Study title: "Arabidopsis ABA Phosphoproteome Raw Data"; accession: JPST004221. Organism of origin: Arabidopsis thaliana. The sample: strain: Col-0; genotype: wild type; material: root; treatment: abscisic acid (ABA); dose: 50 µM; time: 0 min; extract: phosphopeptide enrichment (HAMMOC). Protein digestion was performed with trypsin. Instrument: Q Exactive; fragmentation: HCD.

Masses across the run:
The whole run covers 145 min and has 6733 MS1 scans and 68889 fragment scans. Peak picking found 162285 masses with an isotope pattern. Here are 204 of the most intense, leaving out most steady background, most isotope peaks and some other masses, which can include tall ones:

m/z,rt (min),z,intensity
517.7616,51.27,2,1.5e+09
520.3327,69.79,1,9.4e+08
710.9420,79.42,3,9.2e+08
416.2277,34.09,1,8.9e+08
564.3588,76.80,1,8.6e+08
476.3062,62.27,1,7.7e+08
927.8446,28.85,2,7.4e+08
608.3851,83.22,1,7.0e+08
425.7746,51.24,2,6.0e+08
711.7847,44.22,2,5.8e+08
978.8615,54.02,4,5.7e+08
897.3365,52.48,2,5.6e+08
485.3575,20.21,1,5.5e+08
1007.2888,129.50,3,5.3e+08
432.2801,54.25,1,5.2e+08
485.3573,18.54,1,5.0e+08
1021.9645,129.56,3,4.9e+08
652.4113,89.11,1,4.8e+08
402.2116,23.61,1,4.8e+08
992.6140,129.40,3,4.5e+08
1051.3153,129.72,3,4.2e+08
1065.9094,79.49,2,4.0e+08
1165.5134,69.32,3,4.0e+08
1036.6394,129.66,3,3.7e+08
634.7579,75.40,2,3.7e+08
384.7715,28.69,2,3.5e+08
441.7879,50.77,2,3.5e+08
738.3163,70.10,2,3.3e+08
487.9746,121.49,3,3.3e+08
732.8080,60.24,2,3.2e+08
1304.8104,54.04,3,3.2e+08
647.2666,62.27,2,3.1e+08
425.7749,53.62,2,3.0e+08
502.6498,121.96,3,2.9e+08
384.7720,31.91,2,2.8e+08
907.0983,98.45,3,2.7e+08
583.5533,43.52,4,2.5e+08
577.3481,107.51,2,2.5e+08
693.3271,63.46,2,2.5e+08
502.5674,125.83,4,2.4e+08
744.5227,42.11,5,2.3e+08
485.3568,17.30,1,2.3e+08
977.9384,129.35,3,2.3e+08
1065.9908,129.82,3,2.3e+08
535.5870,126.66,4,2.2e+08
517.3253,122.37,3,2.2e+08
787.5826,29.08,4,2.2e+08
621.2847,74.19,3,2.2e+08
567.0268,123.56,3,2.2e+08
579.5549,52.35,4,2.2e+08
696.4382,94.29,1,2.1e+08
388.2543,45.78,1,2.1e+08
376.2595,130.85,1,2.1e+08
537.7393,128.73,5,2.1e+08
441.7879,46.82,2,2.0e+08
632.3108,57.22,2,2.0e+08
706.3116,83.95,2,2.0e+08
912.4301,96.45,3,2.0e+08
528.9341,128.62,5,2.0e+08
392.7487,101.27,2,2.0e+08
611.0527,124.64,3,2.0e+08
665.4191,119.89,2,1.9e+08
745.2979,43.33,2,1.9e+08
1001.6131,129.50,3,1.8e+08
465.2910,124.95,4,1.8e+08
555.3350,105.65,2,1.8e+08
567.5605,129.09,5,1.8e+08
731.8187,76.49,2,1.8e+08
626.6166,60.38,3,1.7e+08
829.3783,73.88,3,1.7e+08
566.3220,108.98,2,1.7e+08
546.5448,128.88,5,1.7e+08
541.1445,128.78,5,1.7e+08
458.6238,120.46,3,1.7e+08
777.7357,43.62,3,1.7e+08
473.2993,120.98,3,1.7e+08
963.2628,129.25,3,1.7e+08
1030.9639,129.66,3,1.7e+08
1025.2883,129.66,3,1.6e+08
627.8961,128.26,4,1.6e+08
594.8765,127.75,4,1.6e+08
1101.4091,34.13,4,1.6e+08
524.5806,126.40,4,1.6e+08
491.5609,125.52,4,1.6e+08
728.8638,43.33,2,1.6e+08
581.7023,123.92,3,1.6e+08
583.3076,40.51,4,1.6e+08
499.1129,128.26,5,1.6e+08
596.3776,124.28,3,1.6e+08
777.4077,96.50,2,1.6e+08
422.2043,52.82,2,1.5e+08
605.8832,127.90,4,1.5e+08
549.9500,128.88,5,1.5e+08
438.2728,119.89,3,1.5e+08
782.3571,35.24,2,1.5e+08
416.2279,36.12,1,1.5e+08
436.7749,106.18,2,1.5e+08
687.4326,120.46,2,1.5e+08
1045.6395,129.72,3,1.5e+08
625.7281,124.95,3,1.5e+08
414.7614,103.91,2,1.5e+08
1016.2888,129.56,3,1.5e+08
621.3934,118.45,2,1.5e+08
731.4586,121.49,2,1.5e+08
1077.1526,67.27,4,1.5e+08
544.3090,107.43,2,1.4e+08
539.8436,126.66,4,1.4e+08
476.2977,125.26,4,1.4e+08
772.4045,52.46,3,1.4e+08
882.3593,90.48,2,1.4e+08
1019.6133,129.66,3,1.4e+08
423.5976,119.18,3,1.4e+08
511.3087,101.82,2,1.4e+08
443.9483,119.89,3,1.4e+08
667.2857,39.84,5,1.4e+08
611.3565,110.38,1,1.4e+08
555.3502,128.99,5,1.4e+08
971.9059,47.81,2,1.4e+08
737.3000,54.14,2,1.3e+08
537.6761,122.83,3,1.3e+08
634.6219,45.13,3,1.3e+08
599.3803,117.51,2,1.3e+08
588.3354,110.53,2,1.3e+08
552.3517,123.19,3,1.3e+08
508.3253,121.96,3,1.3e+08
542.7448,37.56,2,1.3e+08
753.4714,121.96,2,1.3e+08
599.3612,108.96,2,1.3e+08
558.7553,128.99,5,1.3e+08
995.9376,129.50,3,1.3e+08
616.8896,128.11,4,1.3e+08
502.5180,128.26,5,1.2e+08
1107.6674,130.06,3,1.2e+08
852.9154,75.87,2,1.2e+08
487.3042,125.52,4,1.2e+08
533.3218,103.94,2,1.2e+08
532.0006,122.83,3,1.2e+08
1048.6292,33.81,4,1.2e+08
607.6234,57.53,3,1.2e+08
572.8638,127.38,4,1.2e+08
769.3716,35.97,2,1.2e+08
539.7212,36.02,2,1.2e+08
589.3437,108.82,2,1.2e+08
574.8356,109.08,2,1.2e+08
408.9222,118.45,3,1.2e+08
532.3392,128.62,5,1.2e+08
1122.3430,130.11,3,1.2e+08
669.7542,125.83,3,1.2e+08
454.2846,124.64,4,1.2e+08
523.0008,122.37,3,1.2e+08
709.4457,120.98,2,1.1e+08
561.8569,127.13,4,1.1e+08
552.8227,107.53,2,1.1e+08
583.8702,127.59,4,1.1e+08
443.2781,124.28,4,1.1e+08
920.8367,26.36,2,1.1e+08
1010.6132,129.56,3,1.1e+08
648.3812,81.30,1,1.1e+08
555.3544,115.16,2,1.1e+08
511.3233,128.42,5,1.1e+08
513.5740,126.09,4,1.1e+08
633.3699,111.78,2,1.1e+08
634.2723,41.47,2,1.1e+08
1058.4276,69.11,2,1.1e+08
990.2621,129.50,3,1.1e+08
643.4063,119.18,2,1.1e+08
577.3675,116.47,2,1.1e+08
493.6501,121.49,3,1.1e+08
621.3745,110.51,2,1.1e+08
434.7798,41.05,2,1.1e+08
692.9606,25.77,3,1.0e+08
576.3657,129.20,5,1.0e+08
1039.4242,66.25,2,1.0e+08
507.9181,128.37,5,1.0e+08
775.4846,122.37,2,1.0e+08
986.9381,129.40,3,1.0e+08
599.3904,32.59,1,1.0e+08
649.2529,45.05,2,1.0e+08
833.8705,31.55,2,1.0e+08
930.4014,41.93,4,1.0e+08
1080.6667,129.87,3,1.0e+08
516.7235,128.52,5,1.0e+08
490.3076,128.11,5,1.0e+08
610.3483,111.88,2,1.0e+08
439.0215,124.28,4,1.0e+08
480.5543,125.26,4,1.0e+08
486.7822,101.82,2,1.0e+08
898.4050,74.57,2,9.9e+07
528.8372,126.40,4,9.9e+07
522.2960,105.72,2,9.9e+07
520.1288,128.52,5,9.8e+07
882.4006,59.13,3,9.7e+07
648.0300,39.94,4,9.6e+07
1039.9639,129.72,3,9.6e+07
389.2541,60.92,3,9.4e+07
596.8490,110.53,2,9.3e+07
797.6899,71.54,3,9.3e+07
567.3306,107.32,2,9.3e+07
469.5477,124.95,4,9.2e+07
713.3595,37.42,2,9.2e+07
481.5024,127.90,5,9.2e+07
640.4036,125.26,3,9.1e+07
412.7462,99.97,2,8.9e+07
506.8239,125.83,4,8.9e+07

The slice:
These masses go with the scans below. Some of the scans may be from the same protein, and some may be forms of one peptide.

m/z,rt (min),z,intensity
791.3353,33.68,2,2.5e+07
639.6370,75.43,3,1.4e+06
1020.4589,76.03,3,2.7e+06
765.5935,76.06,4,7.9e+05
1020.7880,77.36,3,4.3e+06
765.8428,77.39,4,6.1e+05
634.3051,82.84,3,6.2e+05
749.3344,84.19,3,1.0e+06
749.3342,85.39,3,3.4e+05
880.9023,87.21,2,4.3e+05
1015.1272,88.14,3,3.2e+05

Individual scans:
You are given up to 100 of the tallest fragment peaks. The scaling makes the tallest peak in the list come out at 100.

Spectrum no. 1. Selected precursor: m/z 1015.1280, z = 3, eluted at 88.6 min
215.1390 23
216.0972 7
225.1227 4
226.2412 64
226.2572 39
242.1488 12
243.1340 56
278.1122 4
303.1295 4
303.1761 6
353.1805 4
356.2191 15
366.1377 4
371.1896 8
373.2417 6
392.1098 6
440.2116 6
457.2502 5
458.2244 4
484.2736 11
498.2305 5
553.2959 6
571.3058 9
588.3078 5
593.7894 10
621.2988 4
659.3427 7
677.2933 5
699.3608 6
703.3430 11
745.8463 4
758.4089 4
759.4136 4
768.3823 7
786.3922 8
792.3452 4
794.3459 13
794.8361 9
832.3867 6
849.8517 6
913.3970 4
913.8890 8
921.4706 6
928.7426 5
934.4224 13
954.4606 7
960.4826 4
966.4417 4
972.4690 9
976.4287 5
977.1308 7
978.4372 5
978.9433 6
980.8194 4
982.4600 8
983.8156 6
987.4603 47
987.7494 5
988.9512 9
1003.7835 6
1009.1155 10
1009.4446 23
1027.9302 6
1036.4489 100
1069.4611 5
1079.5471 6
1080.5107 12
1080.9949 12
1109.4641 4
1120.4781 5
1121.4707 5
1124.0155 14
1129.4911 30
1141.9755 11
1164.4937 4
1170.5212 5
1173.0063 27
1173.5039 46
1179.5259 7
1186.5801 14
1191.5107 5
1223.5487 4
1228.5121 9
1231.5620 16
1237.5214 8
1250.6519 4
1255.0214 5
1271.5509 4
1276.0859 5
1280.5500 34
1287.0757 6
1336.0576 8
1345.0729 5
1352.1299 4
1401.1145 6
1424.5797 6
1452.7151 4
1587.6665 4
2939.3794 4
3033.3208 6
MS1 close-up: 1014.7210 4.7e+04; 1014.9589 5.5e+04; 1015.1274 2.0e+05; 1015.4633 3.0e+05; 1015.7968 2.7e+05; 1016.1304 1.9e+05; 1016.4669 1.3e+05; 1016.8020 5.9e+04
Leading candidate: IELQSQSWPMQQSFS[Phospho]PEKENGQTGAR - 95%
Source protein: Serine/threonine-protein kinase STY46 (STY46, F4JTP5)
Annotated peaks:
  215.1390 a2
  216.0972 int QS
  225.1227 b2-H2O
  242.1488 int LQ
  243.1340 b2
  303.1295 int SQS
  303.1761 y3
  353.1805 int ELQ-H2O
  356.2191 b3
  371.1896 int ELQ
  458.2244 int ELQS
  484.2736 b4
  553.2959 b5-H2O
  571.3058 b5
  593.7894 y11^2
  677.2933 y12^2
  699.3608 b6
  703.3430 y7
  768.3823 b7-H2O
  786.3922 b7
  794.3459 y14^2
  832.3867 y8
  849.8517 y15-NH3^2
  913.3970 y16-H2O^2
  913.8890 y16-NH3^2
  954.4606 b8-H2O
  960.4826 y9
  972.4690 b8
  982.4600 parent-H3PO4^3
  987.4603 y18-H3PO4^2
  1009.1155 parent-H2O^3
  1009.4446 parent-NH3^3
  1027.9302 y18-NH3^2
  1036.4489 y18^2
  1080.5107 y19-H3PO4^2
  1120.4781 y19-H2O^2
  1124.0155 y20-H3PO4^2
  1129.4911 y19^2
  1164.4937 y20-NH3^2
  1173.0063 y20^2
  1173.5039 y20^2+i
  1186.5801 y11
  1228.5121 y21-NH3^2
  1231.5620 y22-H3PO4^2
  1271.5509 y22-H2O^2
  1280.5500 y22^2
  1336.0576 y23-NH3^2
  1352.1299 y24-H3PO4^2
  1401.1145 y24^2
  1587.6665 y14

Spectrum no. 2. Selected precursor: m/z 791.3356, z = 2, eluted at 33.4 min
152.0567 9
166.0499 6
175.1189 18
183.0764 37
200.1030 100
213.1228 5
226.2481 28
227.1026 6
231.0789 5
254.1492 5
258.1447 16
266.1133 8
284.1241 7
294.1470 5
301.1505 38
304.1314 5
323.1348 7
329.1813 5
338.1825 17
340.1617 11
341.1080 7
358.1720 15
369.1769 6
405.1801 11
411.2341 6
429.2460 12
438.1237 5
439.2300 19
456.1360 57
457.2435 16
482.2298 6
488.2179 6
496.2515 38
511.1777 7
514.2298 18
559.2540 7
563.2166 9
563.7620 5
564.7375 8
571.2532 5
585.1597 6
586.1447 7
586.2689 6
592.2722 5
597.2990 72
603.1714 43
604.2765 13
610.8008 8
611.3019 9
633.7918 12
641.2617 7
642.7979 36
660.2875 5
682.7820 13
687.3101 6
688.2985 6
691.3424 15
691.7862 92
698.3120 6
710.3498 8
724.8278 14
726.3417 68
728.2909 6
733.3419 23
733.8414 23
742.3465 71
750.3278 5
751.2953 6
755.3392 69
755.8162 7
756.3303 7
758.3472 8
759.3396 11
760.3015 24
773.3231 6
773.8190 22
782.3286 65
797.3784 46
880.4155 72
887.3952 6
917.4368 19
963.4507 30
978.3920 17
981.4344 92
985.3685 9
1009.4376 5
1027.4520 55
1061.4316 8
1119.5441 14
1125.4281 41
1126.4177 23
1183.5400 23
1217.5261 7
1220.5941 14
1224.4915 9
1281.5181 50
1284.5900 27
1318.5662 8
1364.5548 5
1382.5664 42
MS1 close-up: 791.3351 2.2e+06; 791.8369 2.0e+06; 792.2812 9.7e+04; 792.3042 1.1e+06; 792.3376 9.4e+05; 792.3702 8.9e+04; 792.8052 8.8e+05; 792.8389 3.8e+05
Leading candidate: AQTGVM[Oxidation]T[Phospho]AETGTYR - 99%
Source protein: Serine/threonine-protein kinase STY46 (STY46, F4JTP5)
Annotated peaks:
  175.1189 y1
  183.0764 b2-NH3
  200.1030 b2
  258.1447 int TGV
  284.1241 b3-NH3
  301.1505 b3
  304.1314 int GVM[Oxidation]
  338.1825 y2
  340.1617 b4-H2O
  358.1720 b4
  405.1801 int TGVM[Oxidation]
  429.2460 a5
  439.2300 y3
  457.2435 b5
  496.2515 y4
  514.2298 y9-H3PO4^2
  563.2166 y9^2
  563.7620 y10-H3PO4^2
  586.2689 b6-H2O
  592.2722 y11-H3PO4^2
  597.2990 y5
  604.2765 b6
  641.2617 y11^2
  642.7979 y12-H3PO4^2
  682.7820 y12-H2O^2
  687.3101 b7-H3PO4
  691.7862 y12^2
  726.3417 y6
  742.3465 parent-H3PO4^2
  755.8162 y13^2
  758.3472 b8-H3PO4
  759.3396 parent-CH4SO^2
  782.3286 parent-H2O^2
  797.3784 y7
  880.4155 y8-H3PO4
  887.3952 b9-H3PO4
  978.3920 y8
  985.3685 b9
  1027.4520 y9-H3PO4
  1061.4316 y9-CH4SO
  1125.4281 y9
  1126.4177 b11-NH3
  1183.5400 y11-H3PO4
  1217.5261 y11-CH4SO
  1224.4915 y10
  1281.5181 y11
  1284.5900 y12-H3PO4
  1318.5662 y12-CH4SO
  1364.5548 y12-H2O
  1382.5664 y12

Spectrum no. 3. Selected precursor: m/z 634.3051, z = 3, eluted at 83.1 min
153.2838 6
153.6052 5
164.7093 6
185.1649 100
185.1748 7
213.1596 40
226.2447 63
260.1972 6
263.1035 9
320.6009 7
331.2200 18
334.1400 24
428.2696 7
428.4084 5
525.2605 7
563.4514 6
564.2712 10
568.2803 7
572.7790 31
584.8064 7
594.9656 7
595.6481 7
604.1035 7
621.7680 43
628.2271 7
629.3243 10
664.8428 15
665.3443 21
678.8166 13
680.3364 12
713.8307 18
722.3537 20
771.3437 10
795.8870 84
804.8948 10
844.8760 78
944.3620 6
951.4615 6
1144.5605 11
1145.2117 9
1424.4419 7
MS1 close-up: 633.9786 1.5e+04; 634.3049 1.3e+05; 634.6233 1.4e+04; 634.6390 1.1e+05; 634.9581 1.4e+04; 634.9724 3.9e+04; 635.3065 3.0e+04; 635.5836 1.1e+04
Leading candidate: VIFDALPTS[Phospho]QATMDRR - 40%; VIFDALPTSQAT[Phospho]MDRR - 25%; VIFDALPT[Phospho]SQATMDRR - 20%
The peaks do not settle the modification site.
Source protein: Serine/threonine-protein kinase STY46 (STY46, F4JTP5)
Annotated peaks for the first candidate:
  185.1649 a2
  213.1596 b2
  263.1035 int FD
  331.2200 y2
  334.1400 int FDA
  572.7790 y10-H3PO4^2
  621.7680 y10^2
  629.3243 y11-H3PO4^2
  664.8428 y12-H3PO4^2
  665.3443 y12-H3PO4^2+i
  713.8307 y12^2
  722.3537 y13-H3PO4^2
  771.3437 y13^2
  795.8870 y14-H3PO4^2
  844.8760 y14^2
  1144.5605 y10-H3PO4

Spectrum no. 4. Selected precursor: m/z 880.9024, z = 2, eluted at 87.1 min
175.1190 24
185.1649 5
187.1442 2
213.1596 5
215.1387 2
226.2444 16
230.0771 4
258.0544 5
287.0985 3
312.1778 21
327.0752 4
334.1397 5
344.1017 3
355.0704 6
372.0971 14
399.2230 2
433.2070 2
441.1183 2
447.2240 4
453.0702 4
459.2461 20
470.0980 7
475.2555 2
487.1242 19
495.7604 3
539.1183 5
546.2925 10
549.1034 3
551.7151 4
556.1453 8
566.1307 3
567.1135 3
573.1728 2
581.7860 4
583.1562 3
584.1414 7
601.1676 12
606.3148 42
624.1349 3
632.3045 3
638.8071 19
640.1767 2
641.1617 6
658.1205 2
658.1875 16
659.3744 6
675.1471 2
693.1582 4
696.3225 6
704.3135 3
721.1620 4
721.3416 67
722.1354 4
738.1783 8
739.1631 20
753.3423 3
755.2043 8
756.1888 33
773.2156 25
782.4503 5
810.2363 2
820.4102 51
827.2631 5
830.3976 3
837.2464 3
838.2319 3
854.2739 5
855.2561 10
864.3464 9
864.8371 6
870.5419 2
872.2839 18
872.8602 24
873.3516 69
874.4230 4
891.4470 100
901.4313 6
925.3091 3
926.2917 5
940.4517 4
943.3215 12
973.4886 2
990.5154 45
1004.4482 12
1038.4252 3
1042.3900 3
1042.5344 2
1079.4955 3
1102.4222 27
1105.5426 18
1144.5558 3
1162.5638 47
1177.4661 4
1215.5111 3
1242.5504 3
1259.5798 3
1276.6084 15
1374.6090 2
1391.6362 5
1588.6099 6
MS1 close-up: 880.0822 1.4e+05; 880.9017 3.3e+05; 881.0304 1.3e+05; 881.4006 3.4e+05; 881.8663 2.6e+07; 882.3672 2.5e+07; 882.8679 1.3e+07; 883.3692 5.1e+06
Leading candidate: VIFDALPTSQAT[Phospho]M[Oxidation]DR - 50%; VIFDALPTS[Phospho]QATM[Oxidation]DR - 25%; VIFDALPT[Phospho]SQATM[Oxidation]DR - 10%
The peaks do not settle the modification site.
Source protein: Serine/threonine-protein kinase STY46 (STY46, F4JTP5)
Annotated peaks for the first candidate:
  175.1190 y1
  185.1649 a2
  213.1596 b2
  475.2555 b4
  546.2925 b5
  551.7151 y9^2
  601.1676 y4-NH3
  659.3744 b6
  1004.4482 y9-H3PO4
  1038.4252 y9-CH4SO
  1102.4222 y9
  1215.5111 y10

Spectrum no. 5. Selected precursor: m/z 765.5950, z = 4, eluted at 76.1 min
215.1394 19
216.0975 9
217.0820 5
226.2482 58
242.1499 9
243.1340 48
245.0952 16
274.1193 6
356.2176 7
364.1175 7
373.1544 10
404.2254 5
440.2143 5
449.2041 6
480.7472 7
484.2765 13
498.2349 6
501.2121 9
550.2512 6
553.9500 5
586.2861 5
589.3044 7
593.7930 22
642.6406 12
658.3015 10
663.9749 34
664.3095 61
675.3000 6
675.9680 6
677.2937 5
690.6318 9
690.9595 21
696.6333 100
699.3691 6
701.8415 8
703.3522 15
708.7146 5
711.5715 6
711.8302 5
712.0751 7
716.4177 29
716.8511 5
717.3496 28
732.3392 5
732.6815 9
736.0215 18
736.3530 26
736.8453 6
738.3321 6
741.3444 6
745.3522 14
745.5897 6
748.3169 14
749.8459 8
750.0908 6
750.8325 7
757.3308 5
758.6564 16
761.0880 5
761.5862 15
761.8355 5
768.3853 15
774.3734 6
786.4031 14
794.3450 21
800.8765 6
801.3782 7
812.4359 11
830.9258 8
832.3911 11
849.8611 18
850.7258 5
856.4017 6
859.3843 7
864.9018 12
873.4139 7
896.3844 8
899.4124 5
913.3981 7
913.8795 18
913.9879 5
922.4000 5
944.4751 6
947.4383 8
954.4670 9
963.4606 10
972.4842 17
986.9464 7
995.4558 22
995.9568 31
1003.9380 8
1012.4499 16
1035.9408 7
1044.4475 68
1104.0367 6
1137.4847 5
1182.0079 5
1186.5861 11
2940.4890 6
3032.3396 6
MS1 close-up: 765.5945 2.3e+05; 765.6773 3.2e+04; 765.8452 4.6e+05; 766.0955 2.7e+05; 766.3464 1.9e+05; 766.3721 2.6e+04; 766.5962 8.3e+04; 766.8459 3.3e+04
Compared with scan 1, the neutral mass is about 15.99 Da heavier. The peaks in common include scan 1's b7, b8, y7, y8, y11, y11^2, y12^2 and y14^2. Shifted by that mass, divided by the ion's charge: scan 1's y18^2 to 1044.4475, y19^2 to 1137.4847.
Leading candidate: IELQSQSWPM[Oxidation]QQSFS[Phospho]PEKENGQTGAR - 99%
Source protein: Serine/threonine-protein kinase STY46 (STY46, F4JTP5)
Annotated peaks:
  215.1394 a2
  216.0975 int QS
  242.1499 int LQ
  243.1340 b2
  245.0952 int PM[Oxidation]
  274.1193 int SW
  356.2176 b3
  373.1544 int PM[Oxidation]Q
  404.2254 y4
  480.7472 y9^2
  484.2765 b4
  501.2121 int PM[Oxidation]QQ
  589.3044 y6
  593.7930 y11^2
  677.2937 y12^2
  696.6333 y18^3
  699.3691 b6
  701.8415 y13-H3PO4^2
  703.3522 y7
  745.3522 y14-H3PO4^2
  750.8325 y13^2
  758.6564 y19^3
  761.0880 parent-H2O^4
  768.3853 b7-H2O
  786.4031 b7
  794.3450 y14^2
  832.3911 y8
  849.8611 y15-NH3^2
  873.4139 y16-H3PO4^2
  913.3981 y16-H2O^2
  913.8795 y16-NH3^2
  922.4000 y16^2
  954.4670 b8-H2O
  972.4842 b8
  995.4558 y18-H3PO4^2
  995.9568 y18-H3PO4^2+i
  1012.4499 y18-CH4SO^2
  1035.9408 y18-NH3^2
  1044.4475 y18^2
  1137.4847 y19^2
  1186.5861 y11

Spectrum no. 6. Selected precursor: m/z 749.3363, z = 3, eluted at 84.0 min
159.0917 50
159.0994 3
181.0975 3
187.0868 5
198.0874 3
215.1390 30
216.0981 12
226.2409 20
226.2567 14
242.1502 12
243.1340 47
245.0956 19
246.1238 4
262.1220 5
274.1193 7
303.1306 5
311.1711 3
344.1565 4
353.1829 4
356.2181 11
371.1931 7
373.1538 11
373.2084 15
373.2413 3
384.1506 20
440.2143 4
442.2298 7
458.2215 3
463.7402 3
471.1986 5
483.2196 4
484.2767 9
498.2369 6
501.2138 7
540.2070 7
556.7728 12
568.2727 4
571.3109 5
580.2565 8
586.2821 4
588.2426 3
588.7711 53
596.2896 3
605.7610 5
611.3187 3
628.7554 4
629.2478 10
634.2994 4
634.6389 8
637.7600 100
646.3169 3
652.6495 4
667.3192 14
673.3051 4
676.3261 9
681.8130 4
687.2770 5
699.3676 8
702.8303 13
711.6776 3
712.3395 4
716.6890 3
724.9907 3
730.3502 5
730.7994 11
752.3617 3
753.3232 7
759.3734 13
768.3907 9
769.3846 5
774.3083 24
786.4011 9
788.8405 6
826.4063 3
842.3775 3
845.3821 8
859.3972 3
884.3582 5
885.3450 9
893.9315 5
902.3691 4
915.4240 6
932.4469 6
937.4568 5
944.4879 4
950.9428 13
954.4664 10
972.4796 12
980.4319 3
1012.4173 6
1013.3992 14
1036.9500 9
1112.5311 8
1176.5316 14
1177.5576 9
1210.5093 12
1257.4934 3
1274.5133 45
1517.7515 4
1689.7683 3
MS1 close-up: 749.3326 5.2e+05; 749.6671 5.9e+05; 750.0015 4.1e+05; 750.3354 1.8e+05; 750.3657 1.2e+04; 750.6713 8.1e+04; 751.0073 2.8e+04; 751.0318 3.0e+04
Relative to scan 5, the neutral mass is about 813.36 Da lighter. Recurring here: scan 5's b2, b3, b4, b6, b7 and b8. Moved by the same mass, divided by the ion's charge: scan 5's y18^2 to 637.7600 (y10^2 here), y19^2 to 730.7994 (y11^2 here).
Leading candidate: IELQSQSWPM[Oxidation]QQSFS[Phospho]PEK - 99%
Source protein: Serine/threonine-protein kinase STY46 (STY46, F4JTP5)
Annotated peaks:
  159.0917 Imm-W
  198.0874 int QS-H2O
  215.1390 a2
  216.0981 int QS
  242.1502 int LQ
  243.1340 b2
  245.0956 int PM[Oxidation]
  246.1238 int SW-CO
  274.1193 int SW
  303.1306 int SQS
  344.1565 int QSQ
  353.1829 int ELQ-H2O
  356.2181 b3
  371.1931 int ELQ
  373.1538 int PM[Oxidation]Q
  373.2084 y3
  442.2298 y4-H3PO4
  458.2215 int ELQS
  484.2767 b4
  501.2138 int PM[Oxidation]QQ
  540.2070 y4
  571.3109 b5
  588.2426 int PM[Oxidation]QQS
  588.7711 y10-H3PO4^2
  605.7610 y10-CH4SO^2
  628.7554 y10-H2O^2
  629.2478 y10-NH3^2
  637.7600 y10^2
  676.3261 y6-H3PO4
  681.8130 y11-H3PO4^2
  687.2770 y5
  699.3676 b6
  730.7994 y11^2
  768.3907 b7-H2O
  774.3083 y6
  786.4011 b7
  884.3582 y7-H2O
  885.3450 y7-NH3
  902.3691 y7
  932.4469 y8-H3PO4
  944.4879 a8
  954.4664 b8-H2O
  972.4796 b8
  1012.4173 y8-H2O
  1013.3992 y8-NH3
  1176.5316 y10-H3PO4
  1210.5093 y10-CH4SO
  1257.4934 y10-NH3
  1274.5133 y10
  1689.7683 b14-NH3

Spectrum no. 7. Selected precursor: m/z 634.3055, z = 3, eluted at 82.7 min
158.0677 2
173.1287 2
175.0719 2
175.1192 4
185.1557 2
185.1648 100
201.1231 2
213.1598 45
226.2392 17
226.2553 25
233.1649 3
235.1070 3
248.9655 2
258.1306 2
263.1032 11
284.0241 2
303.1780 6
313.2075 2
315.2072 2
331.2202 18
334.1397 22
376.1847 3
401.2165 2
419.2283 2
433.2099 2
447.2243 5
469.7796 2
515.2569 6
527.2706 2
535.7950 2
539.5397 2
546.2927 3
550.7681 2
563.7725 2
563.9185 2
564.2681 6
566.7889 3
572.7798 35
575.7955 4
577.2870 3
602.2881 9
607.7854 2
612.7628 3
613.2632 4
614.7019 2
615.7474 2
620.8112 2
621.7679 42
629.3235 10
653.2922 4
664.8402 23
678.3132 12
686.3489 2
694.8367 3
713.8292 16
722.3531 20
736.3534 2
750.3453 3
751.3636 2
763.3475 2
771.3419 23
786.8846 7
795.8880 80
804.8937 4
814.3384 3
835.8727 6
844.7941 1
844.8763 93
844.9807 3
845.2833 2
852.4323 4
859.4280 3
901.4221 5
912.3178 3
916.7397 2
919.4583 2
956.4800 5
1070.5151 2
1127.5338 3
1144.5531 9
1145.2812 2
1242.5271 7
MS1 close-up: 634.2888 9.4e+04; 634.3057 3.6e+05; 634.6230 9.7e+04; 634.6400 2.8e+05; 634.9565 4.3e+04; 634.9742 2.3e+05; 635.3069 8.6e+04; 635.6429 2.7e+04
Leading candidate: VIFDALPTSQAT[Phospho]MDRR - 50%; VIFDALPTS[Phospho]QATMDRR - 30%; VIFDALPT[Phospho]SQATMDRR - 15%
The peaks do not settle the modification site.
Source protein: Serine/threonine-protein kinase STY46 (STY46, F4JTP5)
Annotated peaks for the first candidate:
  175.1192 y1
  185.1648 a2
  213.1598 b2
  235.1070 int FD-CO
  263.1032 int FD
  313.2075 y2-H2O
  331.2202 y2
  334.1397 int FDA
  376.1847 int IFD
  447.2243 int IFDA
  546.2927 b5
  572.7798 y10-H3PO4^2
  577.2870 y4
  612.7628 y10-H2O^2
  613.2632 y10-H2O^2+i
  621.7679 y10^2
  629.3235 y11-H3PO4^2
  664.8402 y12-H3PO4^2
  678.3132 y11^2
  713.8292 y12^2
  722.3531 y13-H3PO4^2
  771.3419 y13^2
  795.8880 y14-H3PO4^2
  835.8727 y14-H2O^2
  844.8763 y14^2
  852.4323 y15-H3PO4^2
  859.4280 y7-H3PO4
  901.4221 y15^2
  1144.5531 y10-H3PO4
  1242.5271 y10

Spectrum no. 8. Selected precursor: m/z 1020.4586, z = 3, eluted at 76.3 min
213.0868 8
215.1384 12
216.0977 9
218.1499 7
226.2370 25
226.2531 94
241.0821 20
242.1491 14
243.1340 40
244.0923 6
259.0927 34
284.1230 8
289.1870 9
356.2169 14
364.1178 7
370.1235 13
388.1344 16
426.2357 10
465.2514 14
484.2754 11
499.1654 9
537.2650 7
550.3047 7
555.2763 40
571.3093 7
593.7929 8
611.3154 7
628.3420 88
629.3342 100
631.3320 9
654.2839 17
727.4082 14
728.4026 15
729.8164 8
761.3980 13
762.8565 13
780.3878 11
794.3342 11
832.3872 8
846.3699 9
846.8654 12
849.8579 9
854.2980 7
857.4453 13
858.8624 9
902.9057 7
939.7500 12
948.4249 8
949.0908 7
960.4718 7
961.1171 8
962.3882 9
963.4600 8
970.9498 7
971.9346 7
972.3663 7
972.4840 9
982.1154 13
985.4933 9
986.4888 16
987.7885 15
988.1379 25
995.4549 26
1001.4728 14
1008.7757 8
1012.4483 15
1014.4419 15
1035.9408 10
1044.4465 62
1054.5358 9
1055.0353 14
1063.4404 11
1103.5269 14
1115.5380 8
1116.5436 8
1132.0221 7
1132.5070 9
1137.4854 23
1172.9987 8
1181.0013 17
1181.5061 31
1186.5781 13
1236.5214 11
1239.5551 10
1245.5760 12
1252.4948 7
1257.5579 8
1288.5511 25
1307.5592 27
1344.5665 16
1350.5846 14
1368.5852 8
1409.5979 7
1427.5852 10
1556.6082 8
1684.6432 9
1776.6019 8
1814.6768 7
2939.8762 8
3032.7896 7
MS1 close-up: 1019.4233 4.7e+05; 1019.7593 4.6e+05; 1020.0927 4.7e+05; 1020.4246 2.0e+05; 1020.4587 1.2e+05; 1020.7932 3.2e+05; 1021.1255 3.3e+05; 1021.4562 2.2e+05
The same neutral mass as scan 5, at another charge and at about the same time. The peaks in common include that scan's b4, b8, y8, y11, y11^2, y14^2, y18^2 and y19^2.
Leading candidate: IELQSQSWPM[Oxidation]QQSFS[Phospho]PEKENGQTGAR - 75%; IELQSQSWPM[Oxidation]QQS[Phospho]FSPEKENGQTGAR - 15%
The peaks do not settle the modification site.
Source protein: Serine/threonine-protein kinase STY46 (STY46, F4JTP5)
Annotated peaks for the first candidate:
  215.1384 a2
  243.1340 b2
  356.2169 b3
  484.2754 b4
  571.3093 b5
  593.7929 y11^2
  794.3342 y14^2
  832.3872 y8
  849.8579 y15-NH3^2
  939.7500 y24^3
  972.4840 b8
  987.7885 parent-H3PO4^3
  995.4549 y18-H3PO4^2
  1012.4483 y18-CH4SO^2
  1014.4419 parent-H2O^3
  1035.9408 y18-NH3^2
  1044.4465 y18^2
  1132.0221 y20-H3PO4^2
  1137.4854 y19^2
  1181.0013 y20^2
  1181.5061 y20^2+i
  1186.5781 y11
  1236.5214 y21-NH3^2
  1239.5551 y22-H3PO4^2
  1288.5511 y22^2

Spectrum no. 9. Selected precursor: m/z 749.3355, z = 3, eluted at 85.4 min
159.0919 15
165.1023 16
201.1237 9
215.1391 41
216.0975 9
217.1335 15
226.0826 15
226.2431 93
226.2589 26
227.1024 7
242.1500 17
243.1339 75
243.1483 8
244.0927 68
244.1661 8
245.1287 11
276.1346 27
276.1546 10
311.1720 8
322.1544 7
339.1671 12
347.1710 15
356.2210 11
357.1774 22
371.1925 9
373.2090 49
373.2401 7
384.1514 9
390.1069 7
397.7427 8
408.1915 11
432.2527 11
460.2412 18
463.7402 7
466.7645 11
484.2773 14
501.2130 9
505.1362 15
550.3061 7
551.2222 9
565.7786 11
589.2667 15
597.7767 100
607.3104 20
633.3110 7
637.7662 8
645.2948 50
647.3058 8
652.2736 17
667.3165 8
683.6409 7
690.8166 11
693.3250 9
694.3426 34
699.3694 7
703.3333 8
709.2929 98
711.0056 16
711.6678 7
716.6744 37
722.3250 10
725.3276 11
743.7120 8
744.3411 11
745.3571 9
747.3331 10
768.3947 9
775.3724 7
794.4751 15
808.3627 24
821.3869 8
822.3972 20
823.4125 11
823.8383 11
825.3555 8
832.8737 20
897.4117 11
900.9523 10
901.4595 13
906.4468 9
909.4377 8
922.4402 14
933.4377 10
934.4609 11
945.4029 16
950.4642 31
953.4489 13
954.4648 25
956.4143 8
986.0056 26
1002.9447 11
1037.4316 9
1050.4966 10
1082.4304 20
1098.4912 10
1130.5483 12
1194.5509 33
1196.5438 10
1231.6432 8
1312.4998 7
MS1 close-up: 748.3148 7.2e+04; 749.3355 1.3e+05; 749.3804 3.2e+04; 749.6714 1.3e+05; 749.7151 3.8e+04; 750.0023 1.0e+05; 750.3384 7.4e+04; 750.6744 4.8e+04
Same precursor as scan 6. A modification may sit on another residue here, which would move the fragments between the two sites. Recurring here: that scan's b2, b3, b4, b6 and y3.
Leading candidate: IELQSQS[Phospho]WPM[Oxidation]QQSFSPEK - 95%
Source protein: Serine/threonine-protein kinase STY46 (STY46, F4JTP5)
Annotated peaks:
  159.0919 Imm-W
  215.1391 a2
  243.1339 b2
  276.1546 y2
  356.2210 b3
  371.1925 int ELQ
  373.2090 y3
  460.2412 y4
  484.2773 b4
  501.2130 int PM[Oxidation]QQ
  565.7786 y10-CH4SO^2
  589.2667 y10-NH3^2
  597.7767 y10^2
  607.3104 y5
  690.8166 y11^2
  694.3426 y6
  699.3694 b6
  716.6744 parent-H3PO4^3
  725.3276 y12-H3PO4^2
  768.3947 b7-H3PO4
  822.3972 y7
  832.8737 y14-H3PO4^2
  933.4377 y8-NH3
  950.4642 y8
  953.4489 y16-H3PO4^2
  954.4648 b8-H3PO4
  1130.5483 y10-CH4SO
  1194.5509 y10

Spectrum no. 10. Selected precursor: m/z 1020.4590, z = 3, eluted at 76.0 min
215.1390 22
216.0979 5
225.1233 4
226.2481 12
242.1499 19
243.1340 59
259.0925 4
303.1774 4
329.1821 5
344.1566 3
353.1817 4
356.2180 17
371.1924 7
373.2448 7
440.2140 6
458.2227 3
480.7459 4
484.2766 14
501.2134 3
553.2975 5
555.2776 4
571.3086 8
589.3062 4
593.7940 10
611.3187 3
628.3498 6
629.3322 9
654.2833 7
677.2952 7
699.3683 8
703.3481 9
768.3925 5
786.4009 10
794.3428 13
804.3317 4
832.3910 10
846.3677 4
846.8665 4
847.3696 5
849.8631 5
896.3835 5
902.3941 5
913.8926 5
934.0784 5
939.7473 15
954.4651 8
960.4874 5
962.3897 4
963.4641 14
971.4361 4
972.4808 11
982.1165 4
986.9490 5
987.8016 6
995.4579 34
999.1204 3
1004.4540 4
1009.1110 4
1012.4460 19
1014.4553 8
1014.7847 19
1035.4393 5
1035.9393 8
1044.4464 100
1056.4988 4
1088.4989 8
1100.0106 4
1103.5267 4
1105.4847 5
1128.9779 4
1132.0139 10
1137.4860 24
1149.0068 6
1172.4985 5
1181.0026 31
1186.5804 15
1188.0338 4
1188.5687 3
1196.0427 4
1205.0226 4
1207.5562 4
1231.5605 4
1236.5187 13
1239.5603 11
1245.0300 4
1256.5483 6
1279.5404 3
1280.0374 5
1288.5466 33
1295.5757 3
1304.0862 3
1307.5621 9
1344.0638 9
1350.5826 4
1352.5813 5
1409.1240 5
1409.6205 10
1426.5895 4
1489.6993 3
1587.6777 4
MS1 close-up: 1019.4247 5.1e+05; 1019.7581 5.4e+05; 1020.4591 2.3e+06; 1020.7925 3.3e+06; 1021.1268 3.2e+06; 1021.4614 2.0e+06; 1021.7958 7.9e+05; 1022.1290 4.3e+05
The same neutral mass as scan 5, in a different charge state and at about the same time. Recurring here: that scan's y8, y9^2, y11, y11^2, y12^2, y14^2, y18^2 and y19^2.
Leading candidate: IELQSQSWPM[Oxidation]QQSFS[Phospho]PEKENGQTGAR - 95%
Source protein: Serine/threonine-protein kinase STY46 (STY46, F4JTP5)
Annotated peaks:
  215.1390 a2
  216.0979 int QS
  225.1233 b2-H2O
  242.1499 int LQ
  243.1340 b2
  303.1774 y3
  329.1821 int LQS
  344.1566 int QSQ
  353.1817 int ELQ-H2O
  356.2180 b3
  371.1924 int ELQ
  458.2227 int ELQS
  480.7459 y9^2
  484.2766 b4
  501.2134 int PM[Oxidation]QQ
  553.2975 b5-H2O
  571.3086 b5
  589.3062 y6
  593.7940 y11^2
  677.2952 y12^2
  699.3683 b6
  703.3481 y7
  768.3925 b7-H2O
  786.4009 b7
  794.3428 y14^2
  832.3910 y8
  849.8631 y15-NH3^2
  913.8926 y16-NH3^2
  939.7473 y24^3
  954.4651 b8-H2O
  960.4874 y9
  972.4808 b8
  987.8016 parent-H3PO4^3
  995.4579 y18-H3PO4^2
  999.1204 parent-CH4SO^3
  1012.4460 y18-CH4SO^2
  1014.4553 parent-H2O^3
  1014.7847 parent-NH3^3
  1035.4393 y18-H2O^2
  1035.9393 y18-NH3^2
  1044.4464 y18^2
  1088.4989 y19-H3PO4^2
  1105.4847 b18-H2O^2
  1128.9779 y19-NH3^2
  1132.0139 y20-H3PO4^2
  1137.4860 y19^2
  1149.0068 y20-CH4SO^2
  1172.4985 y20-NH3^2
  1181.0026 y20^2
  1186.5804 y11
  1196.0427 y21-H3PO4^2
  1236.5187 y21-NH3^2
  1239.5603 y22-H3PO4^2
  1245.0300 y21^2
  1256.5483 y22-CH4SO^2
  1279.5404 y22-H2O^2
  1280.0374 y22-NH3^2
  1288.5466 y22^2
  1344.0638 y23-NH3^2
  1352.5813 y23^2
  1409.1240 y24^2
  1409.6205 y24^2+i
  1489.6993 y14-H3PO4
  1587.6777 y14

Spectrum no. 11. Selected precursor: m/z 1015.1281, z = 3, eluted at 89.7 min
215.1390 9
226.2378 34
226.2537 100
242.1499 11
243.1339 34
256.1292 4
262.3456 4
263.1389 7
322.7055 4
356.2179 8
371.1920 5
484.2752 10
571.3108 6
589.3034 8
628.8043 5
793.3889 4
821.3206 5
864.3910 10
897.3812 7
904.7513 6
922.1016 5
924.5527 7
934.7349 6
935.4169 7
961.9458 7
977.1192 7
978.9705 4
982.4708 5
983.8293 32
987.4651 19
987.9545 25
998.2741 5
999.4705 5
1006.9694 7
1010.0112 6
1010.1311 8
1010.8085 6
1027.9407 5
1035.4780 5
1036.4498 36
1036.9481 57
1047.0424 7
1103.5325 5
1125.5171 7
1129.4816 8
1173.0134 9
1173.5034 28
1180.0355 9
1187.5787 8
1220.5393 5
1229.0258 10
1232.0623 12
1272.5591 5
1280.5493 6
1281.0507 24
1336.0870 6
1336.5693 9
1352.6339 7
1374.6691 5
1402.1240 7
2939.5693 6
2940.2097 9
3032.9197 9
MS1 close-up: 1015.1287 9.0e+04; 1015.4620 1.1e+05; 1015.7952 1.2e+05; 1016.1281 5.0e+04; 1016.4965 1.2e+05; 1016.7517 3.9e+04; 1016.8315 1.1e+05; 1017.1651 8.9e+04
The same precursor as scan 1. Recurring here: that scan's b2, b3, b4, b5, y18^2, y19^2, y20^2 and y22^2.
Leading candidate: IELQSQSWPMQQSFS[Phospho]PEKENGQTGAR - 75%; IELQSQSWPMQQS[Phospho]FSPEKENGQTGAR - 10%
The peaks do not settle the modification site.
Source protein: Serine/threonine-protein kinase STY46 (STY46, F4JTP5)
Annotated peaks for the first candidate:
  215.1390 a2
  243.1339 b2
  356.2179 b3
  371.1920 int ELQ
  484.2752 b4
  571.3108 b5
  589.3034 y6
  982.4708 parent-H3PO4^3
  987.4651 y18-H3PO4^2
  1027.9407 y18-NH3^2
  1036.4498 y18^2
  1036.9481 y18^2+i
  1129.4816 y19^2
  1173.0134 y20^2
  1280.5493 y22^2
  1336.0870 y23-NH3^2
  1336.5693 y12-NH3

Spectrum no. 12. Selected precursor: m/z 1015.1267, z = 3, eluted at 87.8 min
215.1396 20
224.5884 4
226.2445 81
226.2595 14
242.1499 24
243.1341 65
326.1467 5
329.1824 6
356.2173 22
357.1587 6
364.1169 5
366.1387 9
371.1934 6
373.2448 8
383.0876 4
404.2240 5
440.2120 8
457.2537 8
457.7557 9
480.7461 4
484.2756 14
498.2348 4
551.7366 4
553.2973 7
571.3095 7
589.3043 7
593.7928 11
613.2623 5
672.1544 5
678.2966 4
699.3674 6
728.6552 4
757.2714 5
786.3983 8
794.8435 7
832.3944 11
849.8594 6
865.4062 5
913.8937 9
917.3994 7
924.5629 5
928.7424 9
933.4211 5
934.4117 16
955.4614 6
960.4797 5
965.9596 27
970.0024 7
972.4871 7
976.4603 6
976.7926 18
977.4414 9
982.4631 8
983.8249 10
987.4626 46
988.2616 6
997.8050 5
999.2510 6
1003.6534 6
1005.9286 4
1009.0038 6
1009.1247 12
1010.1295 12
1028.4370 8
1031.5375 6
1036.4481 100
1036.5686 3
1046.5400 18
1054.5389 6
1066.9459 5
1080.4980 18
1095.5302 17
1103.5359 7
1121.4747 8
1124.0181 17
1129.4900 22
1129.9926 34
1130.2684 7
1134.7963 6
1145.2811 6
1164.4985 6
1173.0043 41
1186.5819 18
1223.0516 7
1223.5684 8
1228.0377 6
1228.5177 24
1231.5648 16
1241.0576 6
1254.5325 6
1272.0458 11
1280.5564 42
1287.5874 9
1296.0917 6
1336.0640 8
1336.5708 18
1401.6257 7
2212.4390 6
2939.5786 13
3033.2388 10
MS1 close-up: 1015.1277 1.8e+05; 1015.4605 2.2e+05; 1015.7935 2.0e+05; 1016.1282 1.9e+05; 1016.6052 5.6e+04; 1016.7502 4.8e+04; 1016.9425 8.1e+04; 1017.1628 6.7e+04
Same precursor as scan 1. Shared peaks include that scan's y8, y9, y11, y11^2, y18^2, y19^2, y20^2 and y22^2.
Leading candidate: IELQSQSWPMQQSFS[Phospho]PEKENGQTGAR - 75%; IELQSQSWPMQQS[Phospho]FSPEKENGQTGAR - 15%
The peaks do not settle the modification site.
Source protein: Serine/threonine-protein kinase STY46 (STY46, F4JTP5)
Annotated peaks for the first candidate:
  215.1396 a2
  242.1499 int LQ
  243.1341 b2
  329.1824 int LQS
  356.2173 b3
  357.1587 int PMQ
  371.1934 int ELQ
  404.2240 y4
  480.7461 y9^2
  484.2756 b4
  553.2973 b5-H2O
  571.3095 b5
  589.3043 y6
  593.7928 y11^2
  699.3674 b6
  786.3983 b7
  832.3944 y8
  849.8594 y15-NH3^2
  913.8937 y16-NH3^2
  934.4117 y24^3
  955.4614 b8-NH3
  960.4797 y9
  972.4871 b8
  982.4631 parent-H3PO4^3
  987.4626 y18-H3PO4^2
  1009.1247 parent-H2O^3
  1036.4481 y18^2
  1080.4980 y19-H3PO4^2
  1124.0181 y20-H3PO4^2
  1129.4900 y19^2
  1129.9926 y19^2+i
  1164.4985 y20-NH3^2
  1173.0043 y20^2
  1186.5819 y11
  1228.0377 b20^2
  1228.5177 y21-NH3^2
  1231.5648 y22-H3PO4^2
  1272.0458 y22-NH3^2
  1280.5564 y22^2
  1336.0640 y23-NH3^2
  1336.5708 y23-NH3^2+i

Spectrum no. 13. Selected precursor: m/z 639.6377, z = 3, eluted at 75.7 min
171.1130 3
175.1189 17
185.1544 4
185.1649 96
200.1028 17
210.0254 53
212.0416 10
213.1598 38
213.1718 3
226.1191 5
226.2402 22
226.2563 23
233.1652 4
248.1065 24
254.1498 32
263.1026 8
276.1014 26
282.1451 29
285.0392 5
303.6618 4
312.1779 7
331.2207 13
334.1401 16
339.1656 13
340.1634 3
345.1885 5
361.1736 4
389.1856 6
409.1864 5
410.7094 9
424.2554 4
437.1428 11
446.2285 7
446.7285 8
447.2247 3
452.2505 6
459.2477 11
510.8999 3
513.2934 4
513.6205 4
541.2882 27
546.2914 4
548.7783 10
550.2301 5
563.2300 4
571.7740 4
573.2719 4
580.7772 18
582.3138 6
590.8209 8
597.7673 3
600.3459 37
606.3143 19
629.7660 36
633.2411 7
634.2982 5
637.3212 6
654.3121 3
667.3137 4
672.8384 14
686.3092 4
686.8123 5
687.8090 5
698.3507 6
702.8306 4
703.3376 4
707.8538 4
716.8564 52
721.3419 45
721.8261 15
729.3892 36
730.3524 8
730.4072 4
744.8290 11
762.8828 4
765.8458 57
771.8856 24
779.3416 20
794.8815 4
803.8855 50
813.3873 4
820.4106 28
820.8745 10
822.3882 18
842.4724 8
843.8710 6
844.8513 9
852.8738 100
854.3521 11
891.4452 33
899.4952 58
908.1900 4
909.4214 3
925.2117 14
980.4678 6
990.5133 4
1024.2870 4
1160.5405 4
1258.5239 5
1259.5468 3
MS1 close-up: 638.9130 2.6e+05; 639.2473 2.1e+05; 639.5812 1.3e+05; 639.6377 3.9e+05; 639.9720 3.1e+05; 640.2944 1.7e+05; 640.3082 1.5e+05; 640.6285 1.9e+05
Leading candidate: VIFDALPT[Phospho]SQATM[Oxidation]DRR - 45%; VIFDALPTS[Phospho]QATM[Oxidation]DRR - 30%; VIFDALPTSQAT[Phospho]M[Oxidation]DRR - 20%
The peaks do not settle the modification site.
Source protein: Serine/threonine-protein kinase STY46 (STY46, F4JTP5)
Annotated peaks for the first candidate:
  175.1189 y1
  185.1649 a2
  213.1598 b2
  331.2207 y2
  334.1401 int FDA
  447.2247 int IFDA
  546.2914 b5
  580.7772 y10-H3PO4^2
  597.7673 y10-CH4SO^2
  629.7660 y10^2
  637.3212 y11-H3PO4^2
  654.3121 y11-CH4SO^2
  672.8384 y12-H3PO4^2
  686.3092 y11^2
  686.8123 y11^2+i
  721.8261 y12^2
  730.3524 y13-H3PO4^2
  779.3416 y13^2
  803.8855 y14-H3PO4^2
  820.8745 y14-CH4SO^2
  843.8710 y14-H2O^2
  852.8738 y14^2
  909.4214 y15^2
  980.4678 y8
  1160.5405 y10-H3PO4
  1258.5239 y10

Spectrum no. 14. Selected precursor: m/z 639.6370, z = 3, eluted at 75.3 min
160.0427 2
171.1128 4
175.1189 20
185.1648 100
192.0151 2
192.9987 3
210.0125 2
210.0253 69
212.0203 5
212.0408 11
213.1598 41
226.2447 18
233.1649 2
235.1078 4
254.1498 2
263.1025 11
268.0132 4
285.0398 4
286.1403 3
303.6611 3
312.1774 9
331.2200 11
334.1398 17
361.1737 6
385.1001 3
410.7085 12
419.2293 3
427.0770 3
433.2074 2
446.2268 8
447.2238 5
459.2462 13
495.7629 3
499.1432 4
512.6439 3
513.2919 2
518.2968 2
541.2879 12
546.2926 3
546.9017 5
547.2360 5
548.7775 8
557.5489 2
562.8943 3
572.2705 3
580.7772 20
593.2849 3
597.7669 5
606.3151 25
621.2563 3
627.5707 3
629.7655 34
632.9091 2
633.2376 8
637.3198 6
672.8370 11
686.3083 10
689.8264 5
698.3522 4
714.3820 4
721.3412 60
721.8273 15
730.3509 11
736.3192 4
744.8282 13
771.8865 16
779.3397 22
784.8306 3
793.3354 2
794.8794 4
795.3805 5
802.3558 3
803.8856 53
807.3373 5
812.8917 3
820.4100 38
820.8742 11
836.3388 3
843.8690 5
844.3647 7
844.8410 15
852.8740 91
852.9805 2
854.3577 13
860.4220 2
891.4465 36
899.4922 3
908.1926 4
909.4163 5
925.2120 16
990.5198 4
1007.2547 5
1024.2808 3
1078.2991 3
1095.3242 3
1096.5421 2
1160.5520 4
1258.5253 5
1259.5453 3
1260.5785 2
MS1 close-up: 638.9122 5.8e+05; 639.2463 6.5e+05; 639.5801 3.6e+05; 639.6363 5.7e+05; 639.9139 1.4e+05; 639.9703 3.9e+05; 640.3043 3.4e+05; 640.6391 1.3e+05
Leading candidate: VIFDALPTS[Phospho]QATM[Oxidation]DRR - 45%; VIFDALPT[Phospho]SQATM[Oxidation]DRR - 30%; VIFDALPTSQAT[Phospho]M[Oxidation]DRR - 20%
The peaks do not settle the modification site.
Source protein: Serine/threonine-protein kinase STY46 (STY46, F4JTP5)
Annotated peaks for the first candidate:
  175.1189 y1
  185.1648 a2
  213.1598 b2
  235.1078 int FD-CO
  263.1025 int FD
  331.2200 y2
  334.1398 int FDA
  447.2238 int IFDA
  518.2968 a5
  546.2926 b5
  580.7772 y10-H3PO4^2
  593.2849 y4
  597.7669 y10-CH4SO^2
  621.2563 y10-NH3^2
  629.7655 y10^2
  637.3198 y11-H3PO4^2
  672.8370 y12-H3PO4^2
  686.3083 y11^2
  689.8264 y12-CH4SO^2
  721.8273 y12^2
  730.3509 y13-H3PO4^2
  779.3397 y13^2
  803.8856 y14-H3PO4^2
  820.8742 y14-CH4SO^2
  843.8690 y14-H2O^2
  844.3647 y14-NH3^2
  852.8740 y14^2
  860.4220 y15-H3PO4^2
  909.4163 y15^2
  1160.5520 y10-H3PO4
  1258.5253 y10

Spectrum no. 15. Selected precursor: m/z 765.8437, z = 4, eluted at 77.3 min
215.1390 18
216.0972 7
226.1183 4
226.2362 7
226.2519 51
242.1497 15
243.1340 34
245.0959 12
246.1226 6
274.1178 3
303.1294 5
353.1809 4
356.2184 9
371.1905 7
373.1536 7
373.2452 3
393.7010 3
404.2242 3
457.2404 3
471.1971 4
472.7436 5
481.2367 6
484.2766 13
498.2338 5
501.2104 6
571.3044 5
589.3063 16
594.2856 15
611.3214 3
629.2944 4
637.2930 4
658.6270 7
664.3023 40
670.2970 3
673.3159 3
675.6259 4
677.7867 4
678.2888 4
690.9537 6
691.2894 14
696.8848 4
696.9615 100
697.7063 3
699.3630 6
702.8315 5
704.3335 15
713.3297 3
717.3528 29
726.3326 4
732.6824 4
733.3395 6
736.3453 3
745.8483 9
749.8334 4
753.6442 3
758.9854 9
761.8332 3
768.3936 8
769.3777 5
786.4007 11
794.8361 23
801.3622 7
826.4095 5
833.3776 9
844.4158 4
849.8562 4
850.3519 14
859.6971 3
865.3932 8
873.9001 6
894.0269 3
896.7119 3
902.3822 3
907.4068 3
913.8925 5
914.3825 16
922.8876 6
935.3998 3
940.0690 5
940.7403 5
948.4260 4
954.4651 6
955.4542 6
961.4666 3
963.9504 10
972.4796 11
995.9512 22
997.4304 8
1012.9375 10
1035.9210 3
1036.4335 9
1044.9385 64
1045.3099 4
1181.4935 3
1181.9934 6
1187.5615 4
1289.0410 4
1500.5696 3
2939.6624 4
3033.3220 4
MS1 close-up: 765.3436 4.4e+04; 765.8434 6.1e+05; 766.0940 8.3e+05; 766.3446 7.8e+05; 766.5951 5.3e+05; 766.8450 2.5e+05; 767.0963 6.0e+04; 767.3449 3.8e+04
Relative to scan 10, the neutral mass is about 0.99 Da heavier. Recurring here: scan 10's b2, b3, b4, b5, b6, b7, b8 and y6. Moved by the same mass, divided by the ion's charge: scan 10's y7 to 704.3335, y8 to 833.3776, y9 to 961.4666, y9^2 to 481.2367, y11 to 1187.5615.
Leading candidate: IELQSQSWPM[Oxidation]QQS[Phospho]FSPEKEN[Deamidated]GQTGAR - 90%
Source protein: Serine/threonine-protein kinase STY46 (STY46, F4JTP5)
Annotated peaks:
  215.1390 a2
  216.0972 int QS
  242.1497 int LQ
  243.1340 b2
  245.0959 int PM[Oxidation]
  246.1226 int SW-CO
  274.1178 int SW
  303.1294 int SQS
  353.1809 int ELQ-H2O
  356.2184 b3
  371.1905 int ELQ
  373.1536 int PM[Oxidation]Q
  404.2242 y4
  457.2404 int LQSQ
  481.2367 y9^2
  484.2766 b4
  501.2104 int PM[Oxidation]QQ
  571.3044 b5
  589.3063 y6
  594.2856 y11^2
  629.2944 y12-NH3^2
  696.9615 y18^3
  699.3630 b6
  702.8315 y13-NH3^2
  704.3335 y7
  745.8483 y14-H3PO4^2
  758.9854 y19^3
  768.3936 b7-H2O
  769.3777 b7-NH3
  786.4007 b7
  794.8361 y14^2
  833.3776 y8
  849.8562 y15-H2O^2
  850.3519 y15-NH3^2
  859.6971 y22^3
  873.9001 y16-H3PO4^2
  902.3822 y23^3
  913.8925 y16-H2O^2
  914.3825 y16-NH3^2
  922.8876 y16^2
  940.0690 y24^3
  954.4651 b8-H2O
  955.4542 b8-NH3
  961.4666 y9
  972.4796 b8
  995.9512 y18-H3PO4^2
  1012.9375 y18-CH4SO^2
  1036.4335 y18-NH3^2
  1044.9385 y18^2
  1181.4935 y20^2
  1181.9934 y20^2+i
  1187.5615 y11
  1289.0410 y22^2

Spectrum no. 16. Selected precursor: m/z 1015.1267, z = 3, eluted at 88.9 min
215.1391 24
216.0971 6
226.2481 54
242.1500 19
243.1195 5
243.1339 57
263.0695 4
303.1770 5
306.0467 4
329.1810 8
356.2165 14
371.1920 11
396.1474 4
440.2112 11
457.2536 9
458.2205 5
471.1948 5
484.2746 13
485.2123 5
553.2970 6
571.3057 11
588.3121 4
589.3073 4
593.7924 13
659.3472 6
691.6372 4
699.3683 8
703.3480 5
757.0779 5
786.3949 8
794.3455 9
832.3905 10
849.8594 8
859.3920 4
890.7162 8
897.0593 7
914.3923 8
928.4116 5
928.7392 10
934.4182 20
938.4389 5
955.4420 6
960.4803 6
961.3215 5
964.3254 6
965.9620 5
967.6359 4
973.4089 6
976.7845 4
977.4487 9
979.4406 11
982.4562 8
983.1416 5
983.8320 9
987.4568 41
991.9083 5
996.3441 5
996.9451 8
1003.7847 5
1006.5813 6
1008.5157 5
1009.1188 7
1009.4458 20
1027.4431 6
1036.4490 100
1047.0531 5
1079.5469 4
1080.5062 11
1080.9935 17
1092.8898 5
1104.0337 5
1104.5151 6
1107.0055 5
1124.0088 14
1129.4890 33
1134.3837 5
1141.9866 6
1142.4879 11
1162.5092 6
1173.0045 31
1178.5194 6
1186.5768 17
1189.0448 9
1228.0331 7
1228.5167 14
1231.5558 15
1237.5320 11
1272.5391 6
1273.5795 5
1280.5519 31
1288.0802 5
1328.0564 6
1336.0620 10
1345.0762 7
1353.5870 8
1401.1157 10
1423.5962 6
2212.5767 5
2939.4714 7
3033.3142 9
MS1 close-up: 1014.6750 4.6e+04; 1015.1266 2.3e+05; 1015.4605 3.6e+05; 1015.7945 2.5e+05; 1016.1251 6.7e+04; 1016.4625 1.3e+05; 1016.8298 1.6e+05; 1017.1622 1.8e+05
Same precursor as scan 1 and at about the same time. Shared peaks include scan 1's y11, y11^2, y14^2, y18^2, y19^2, y20^2, y22^2 and y24^2.
Leading candidate: IELQSQSWPMQQSFS[Phospho]PEKENGQTGAR - 95%; IELQSQSWPMQQS[Phospho]FSPEKENGQTGAR - 5%
The peaks do not settle the modification site.
Source protein: Serine/threonine-protein kinase STY46 (STY46, F4JTP5)
Annotated peaks for the first candidate:
  215.1391 a2
  216.0971 int QS
  242.1500 int LQ
  243.1339 b2
  303.1770 y3
  329.1810 int LQS
  356.2165 b3
  371.1920 int ELQ
  484.2746 b4
  553.2970 b5-H2O
  571.3057 b5
  589.3073 y6
  593.7924 y11^2
  699.3683 b6
  703.3480 y7
  786.3949 b7
  794.3455 y14^2
  832.3905 y8
  849.8594 y15-NH3^2
  934.4182 y24^3
  955.4420 b8-NH3
  960.4803 y9
  982.4562 parent-H3PO4^3
  987.4568 y18-H3PO4^2
  1009.1188 parent-H2O^3
  1009.4458 parent-NH3^3
  1027.4431 y18-H2O^2
  1036.4490 y18^2
  1080.5062 y19-H3PO4^2
  1124.0088 y20-H3PO4^2
  1129.4890 y19^2
  1162.5092 b19-NH3^2
  1173.0045 y20^2
  1186.5768 y11
  1228.0331 b20^2
  1228.5167 y21-NH3^2
  1231.5558 y22-H3PO4^2
  1280.5519 y22^2
  1336.0620 y23-NH3^2
  1353.5870 y12
  1401.1157 y24^2

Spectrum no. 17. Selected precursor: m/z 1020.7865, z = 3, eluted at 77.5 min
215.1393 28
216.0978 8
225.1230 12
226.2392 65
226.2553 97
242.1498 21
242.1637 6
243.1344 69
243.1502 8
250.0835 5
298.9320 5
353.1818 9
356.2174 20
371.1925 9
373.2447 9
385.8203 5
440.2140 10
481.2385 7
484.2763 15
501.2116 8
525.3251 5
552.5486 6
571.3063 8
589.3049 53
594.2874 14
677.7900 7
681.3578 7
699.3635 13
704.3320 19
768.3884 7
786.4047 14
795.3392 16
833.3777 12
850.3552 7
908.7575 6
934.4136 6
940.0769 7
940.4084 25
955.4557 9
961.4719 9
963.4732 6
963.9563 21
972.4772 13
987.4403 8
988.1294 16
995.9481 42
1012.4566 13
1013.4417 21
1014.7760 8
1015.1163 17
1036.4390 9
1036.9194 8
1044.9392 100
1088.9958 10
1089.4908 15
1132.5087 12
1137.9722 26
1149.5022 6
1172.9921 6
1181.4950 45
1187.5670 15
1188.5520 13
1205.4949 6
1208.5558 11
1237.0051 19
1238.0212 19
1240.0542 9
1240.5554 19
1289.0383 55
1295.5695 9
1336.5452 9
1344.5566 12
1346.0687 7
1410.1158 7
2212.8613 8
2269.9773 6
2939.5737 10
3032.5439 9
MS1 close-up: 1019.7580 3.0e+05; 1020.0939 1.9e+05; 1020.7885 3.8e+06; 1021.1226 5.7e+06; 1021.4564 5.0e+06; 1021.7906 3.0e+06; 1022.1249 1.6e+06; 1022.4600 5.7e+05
The same neutral mass as scan 15, in a different charge state and at about the same time. Shared peaks include that scan's y9, y9^2, y11, y11^2, y18^2, y20^2, y22^2 and y24^3.
Leading candidate: IELQSQSWPM[Oxidation]QQS[Phospho]FSPEKEN[Deamidated]GQTGAR - 90%
Source protein: Serine/threonine-protein kinase STY46 (STY46, F4JTP5)
Annotated peaks:
  215.1393 a2
  216.0978 int QS
  225.1230 b2-H2O
  242.1498 int LQ
  243.1344 b2
  353.1818 int ELQ-H2O
  356.2174 b3
  371.1925 int ELQ
  481.2385 y9^2
  484.2763 b4
  501.2116 int PM[Oxidation]QQ
  571.3063 b5
  589.3049 y6
  594.2874 y11^2
  681.3578 b6-H2O
  699.3635 b6
  704.3320 y7
  768.3884 b7-H2O
  786.4047 b7
  833.3777 y8
  850.3552 y15-NH3^2
  940.0769 y24^3
  955.4557 b8-NH3
  961.4719 y9
  972.4772 b8
  988.1294 parent-H3PO4^3
  995.9481 y18-H3PO4^2
  1014.7760 parent-H2O^3
  1015.1163 parent-NH3^3
  1044.9392 y18^2
  1088.9958 y19-H3PO4^2
  1089.4908 y19-H3PO4^2+i
  1132.5087 y20-H3PO4^2
  1137.9722 y19^2
  1149.5022 y20-CH4SO^2
  1172.9921 y20-NH3^2
  1181.4950 y20^2
  1187.5670 y11
  1237.0051 y21-NH3^2
  1240.0542 y22-H3PO4^2
  1240.5554 y22-H3PO4^2+i
  1289.0383 y22^2
  1344.5566 y23-NH3^2

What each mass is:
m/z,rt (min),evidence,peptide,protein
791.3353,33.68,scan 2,AQTGVM[Oxidation]T[Phospho]AETGTYR,STY46
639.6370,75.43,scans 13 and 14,VIFDALPT[Phospho]SQATM[Oxidation]DRR (site uncertain),STY46
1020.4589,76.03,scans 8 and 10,IELQSQSWPM[Oxidation]QQSFS[Phospho]PEKENGQTGAR,STY46
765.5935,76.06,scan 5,IELQSQSWPM[Oxidation]QQSFS[Phospho]PEKENGQTGAR,STY46
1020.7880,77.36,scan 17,IELQSQSWPM[Oxidation]QQS[Phospho]FSPEKEN[Deamidated]GQTGAR,STY46
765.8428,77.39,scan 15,IELQSQSWPM[Oxidation]QQS[Phospho]FSPEKEN[Deamidated]GQTGAR,STY46
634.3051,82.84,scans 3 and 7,VIFDALPTSQAT[Phospho]MDRR (site uncertain),STY46
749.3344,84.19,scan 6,IELQSQSWPM[Oxidation]QQSFS[Phospho]PEK,STY46
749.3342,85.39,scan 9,IELQSQS[Phospho]WPM[Oxidation]QQSFSPEK,STY46
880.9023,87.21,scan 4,VIFDALPTSQAT[Phospho]M[Oxidation]DR (site uncertain),STY46
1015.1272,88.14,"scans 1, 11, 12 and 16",IELQSQSWPMQQSFS[Phospho]PEKENGQTGAR,STY46

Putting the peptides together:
- Scans 1, 2, 3, 4, 5, 6, 7, 8, 9, 10, 11, 12, 13, 14, 15, 16 and 17: 5 peptides of Serine/threonine-protein kinase STY46 (STY46, F4JTP5). These scans cover residues 13-28, 245-270 and 437-450 of its 575 residues.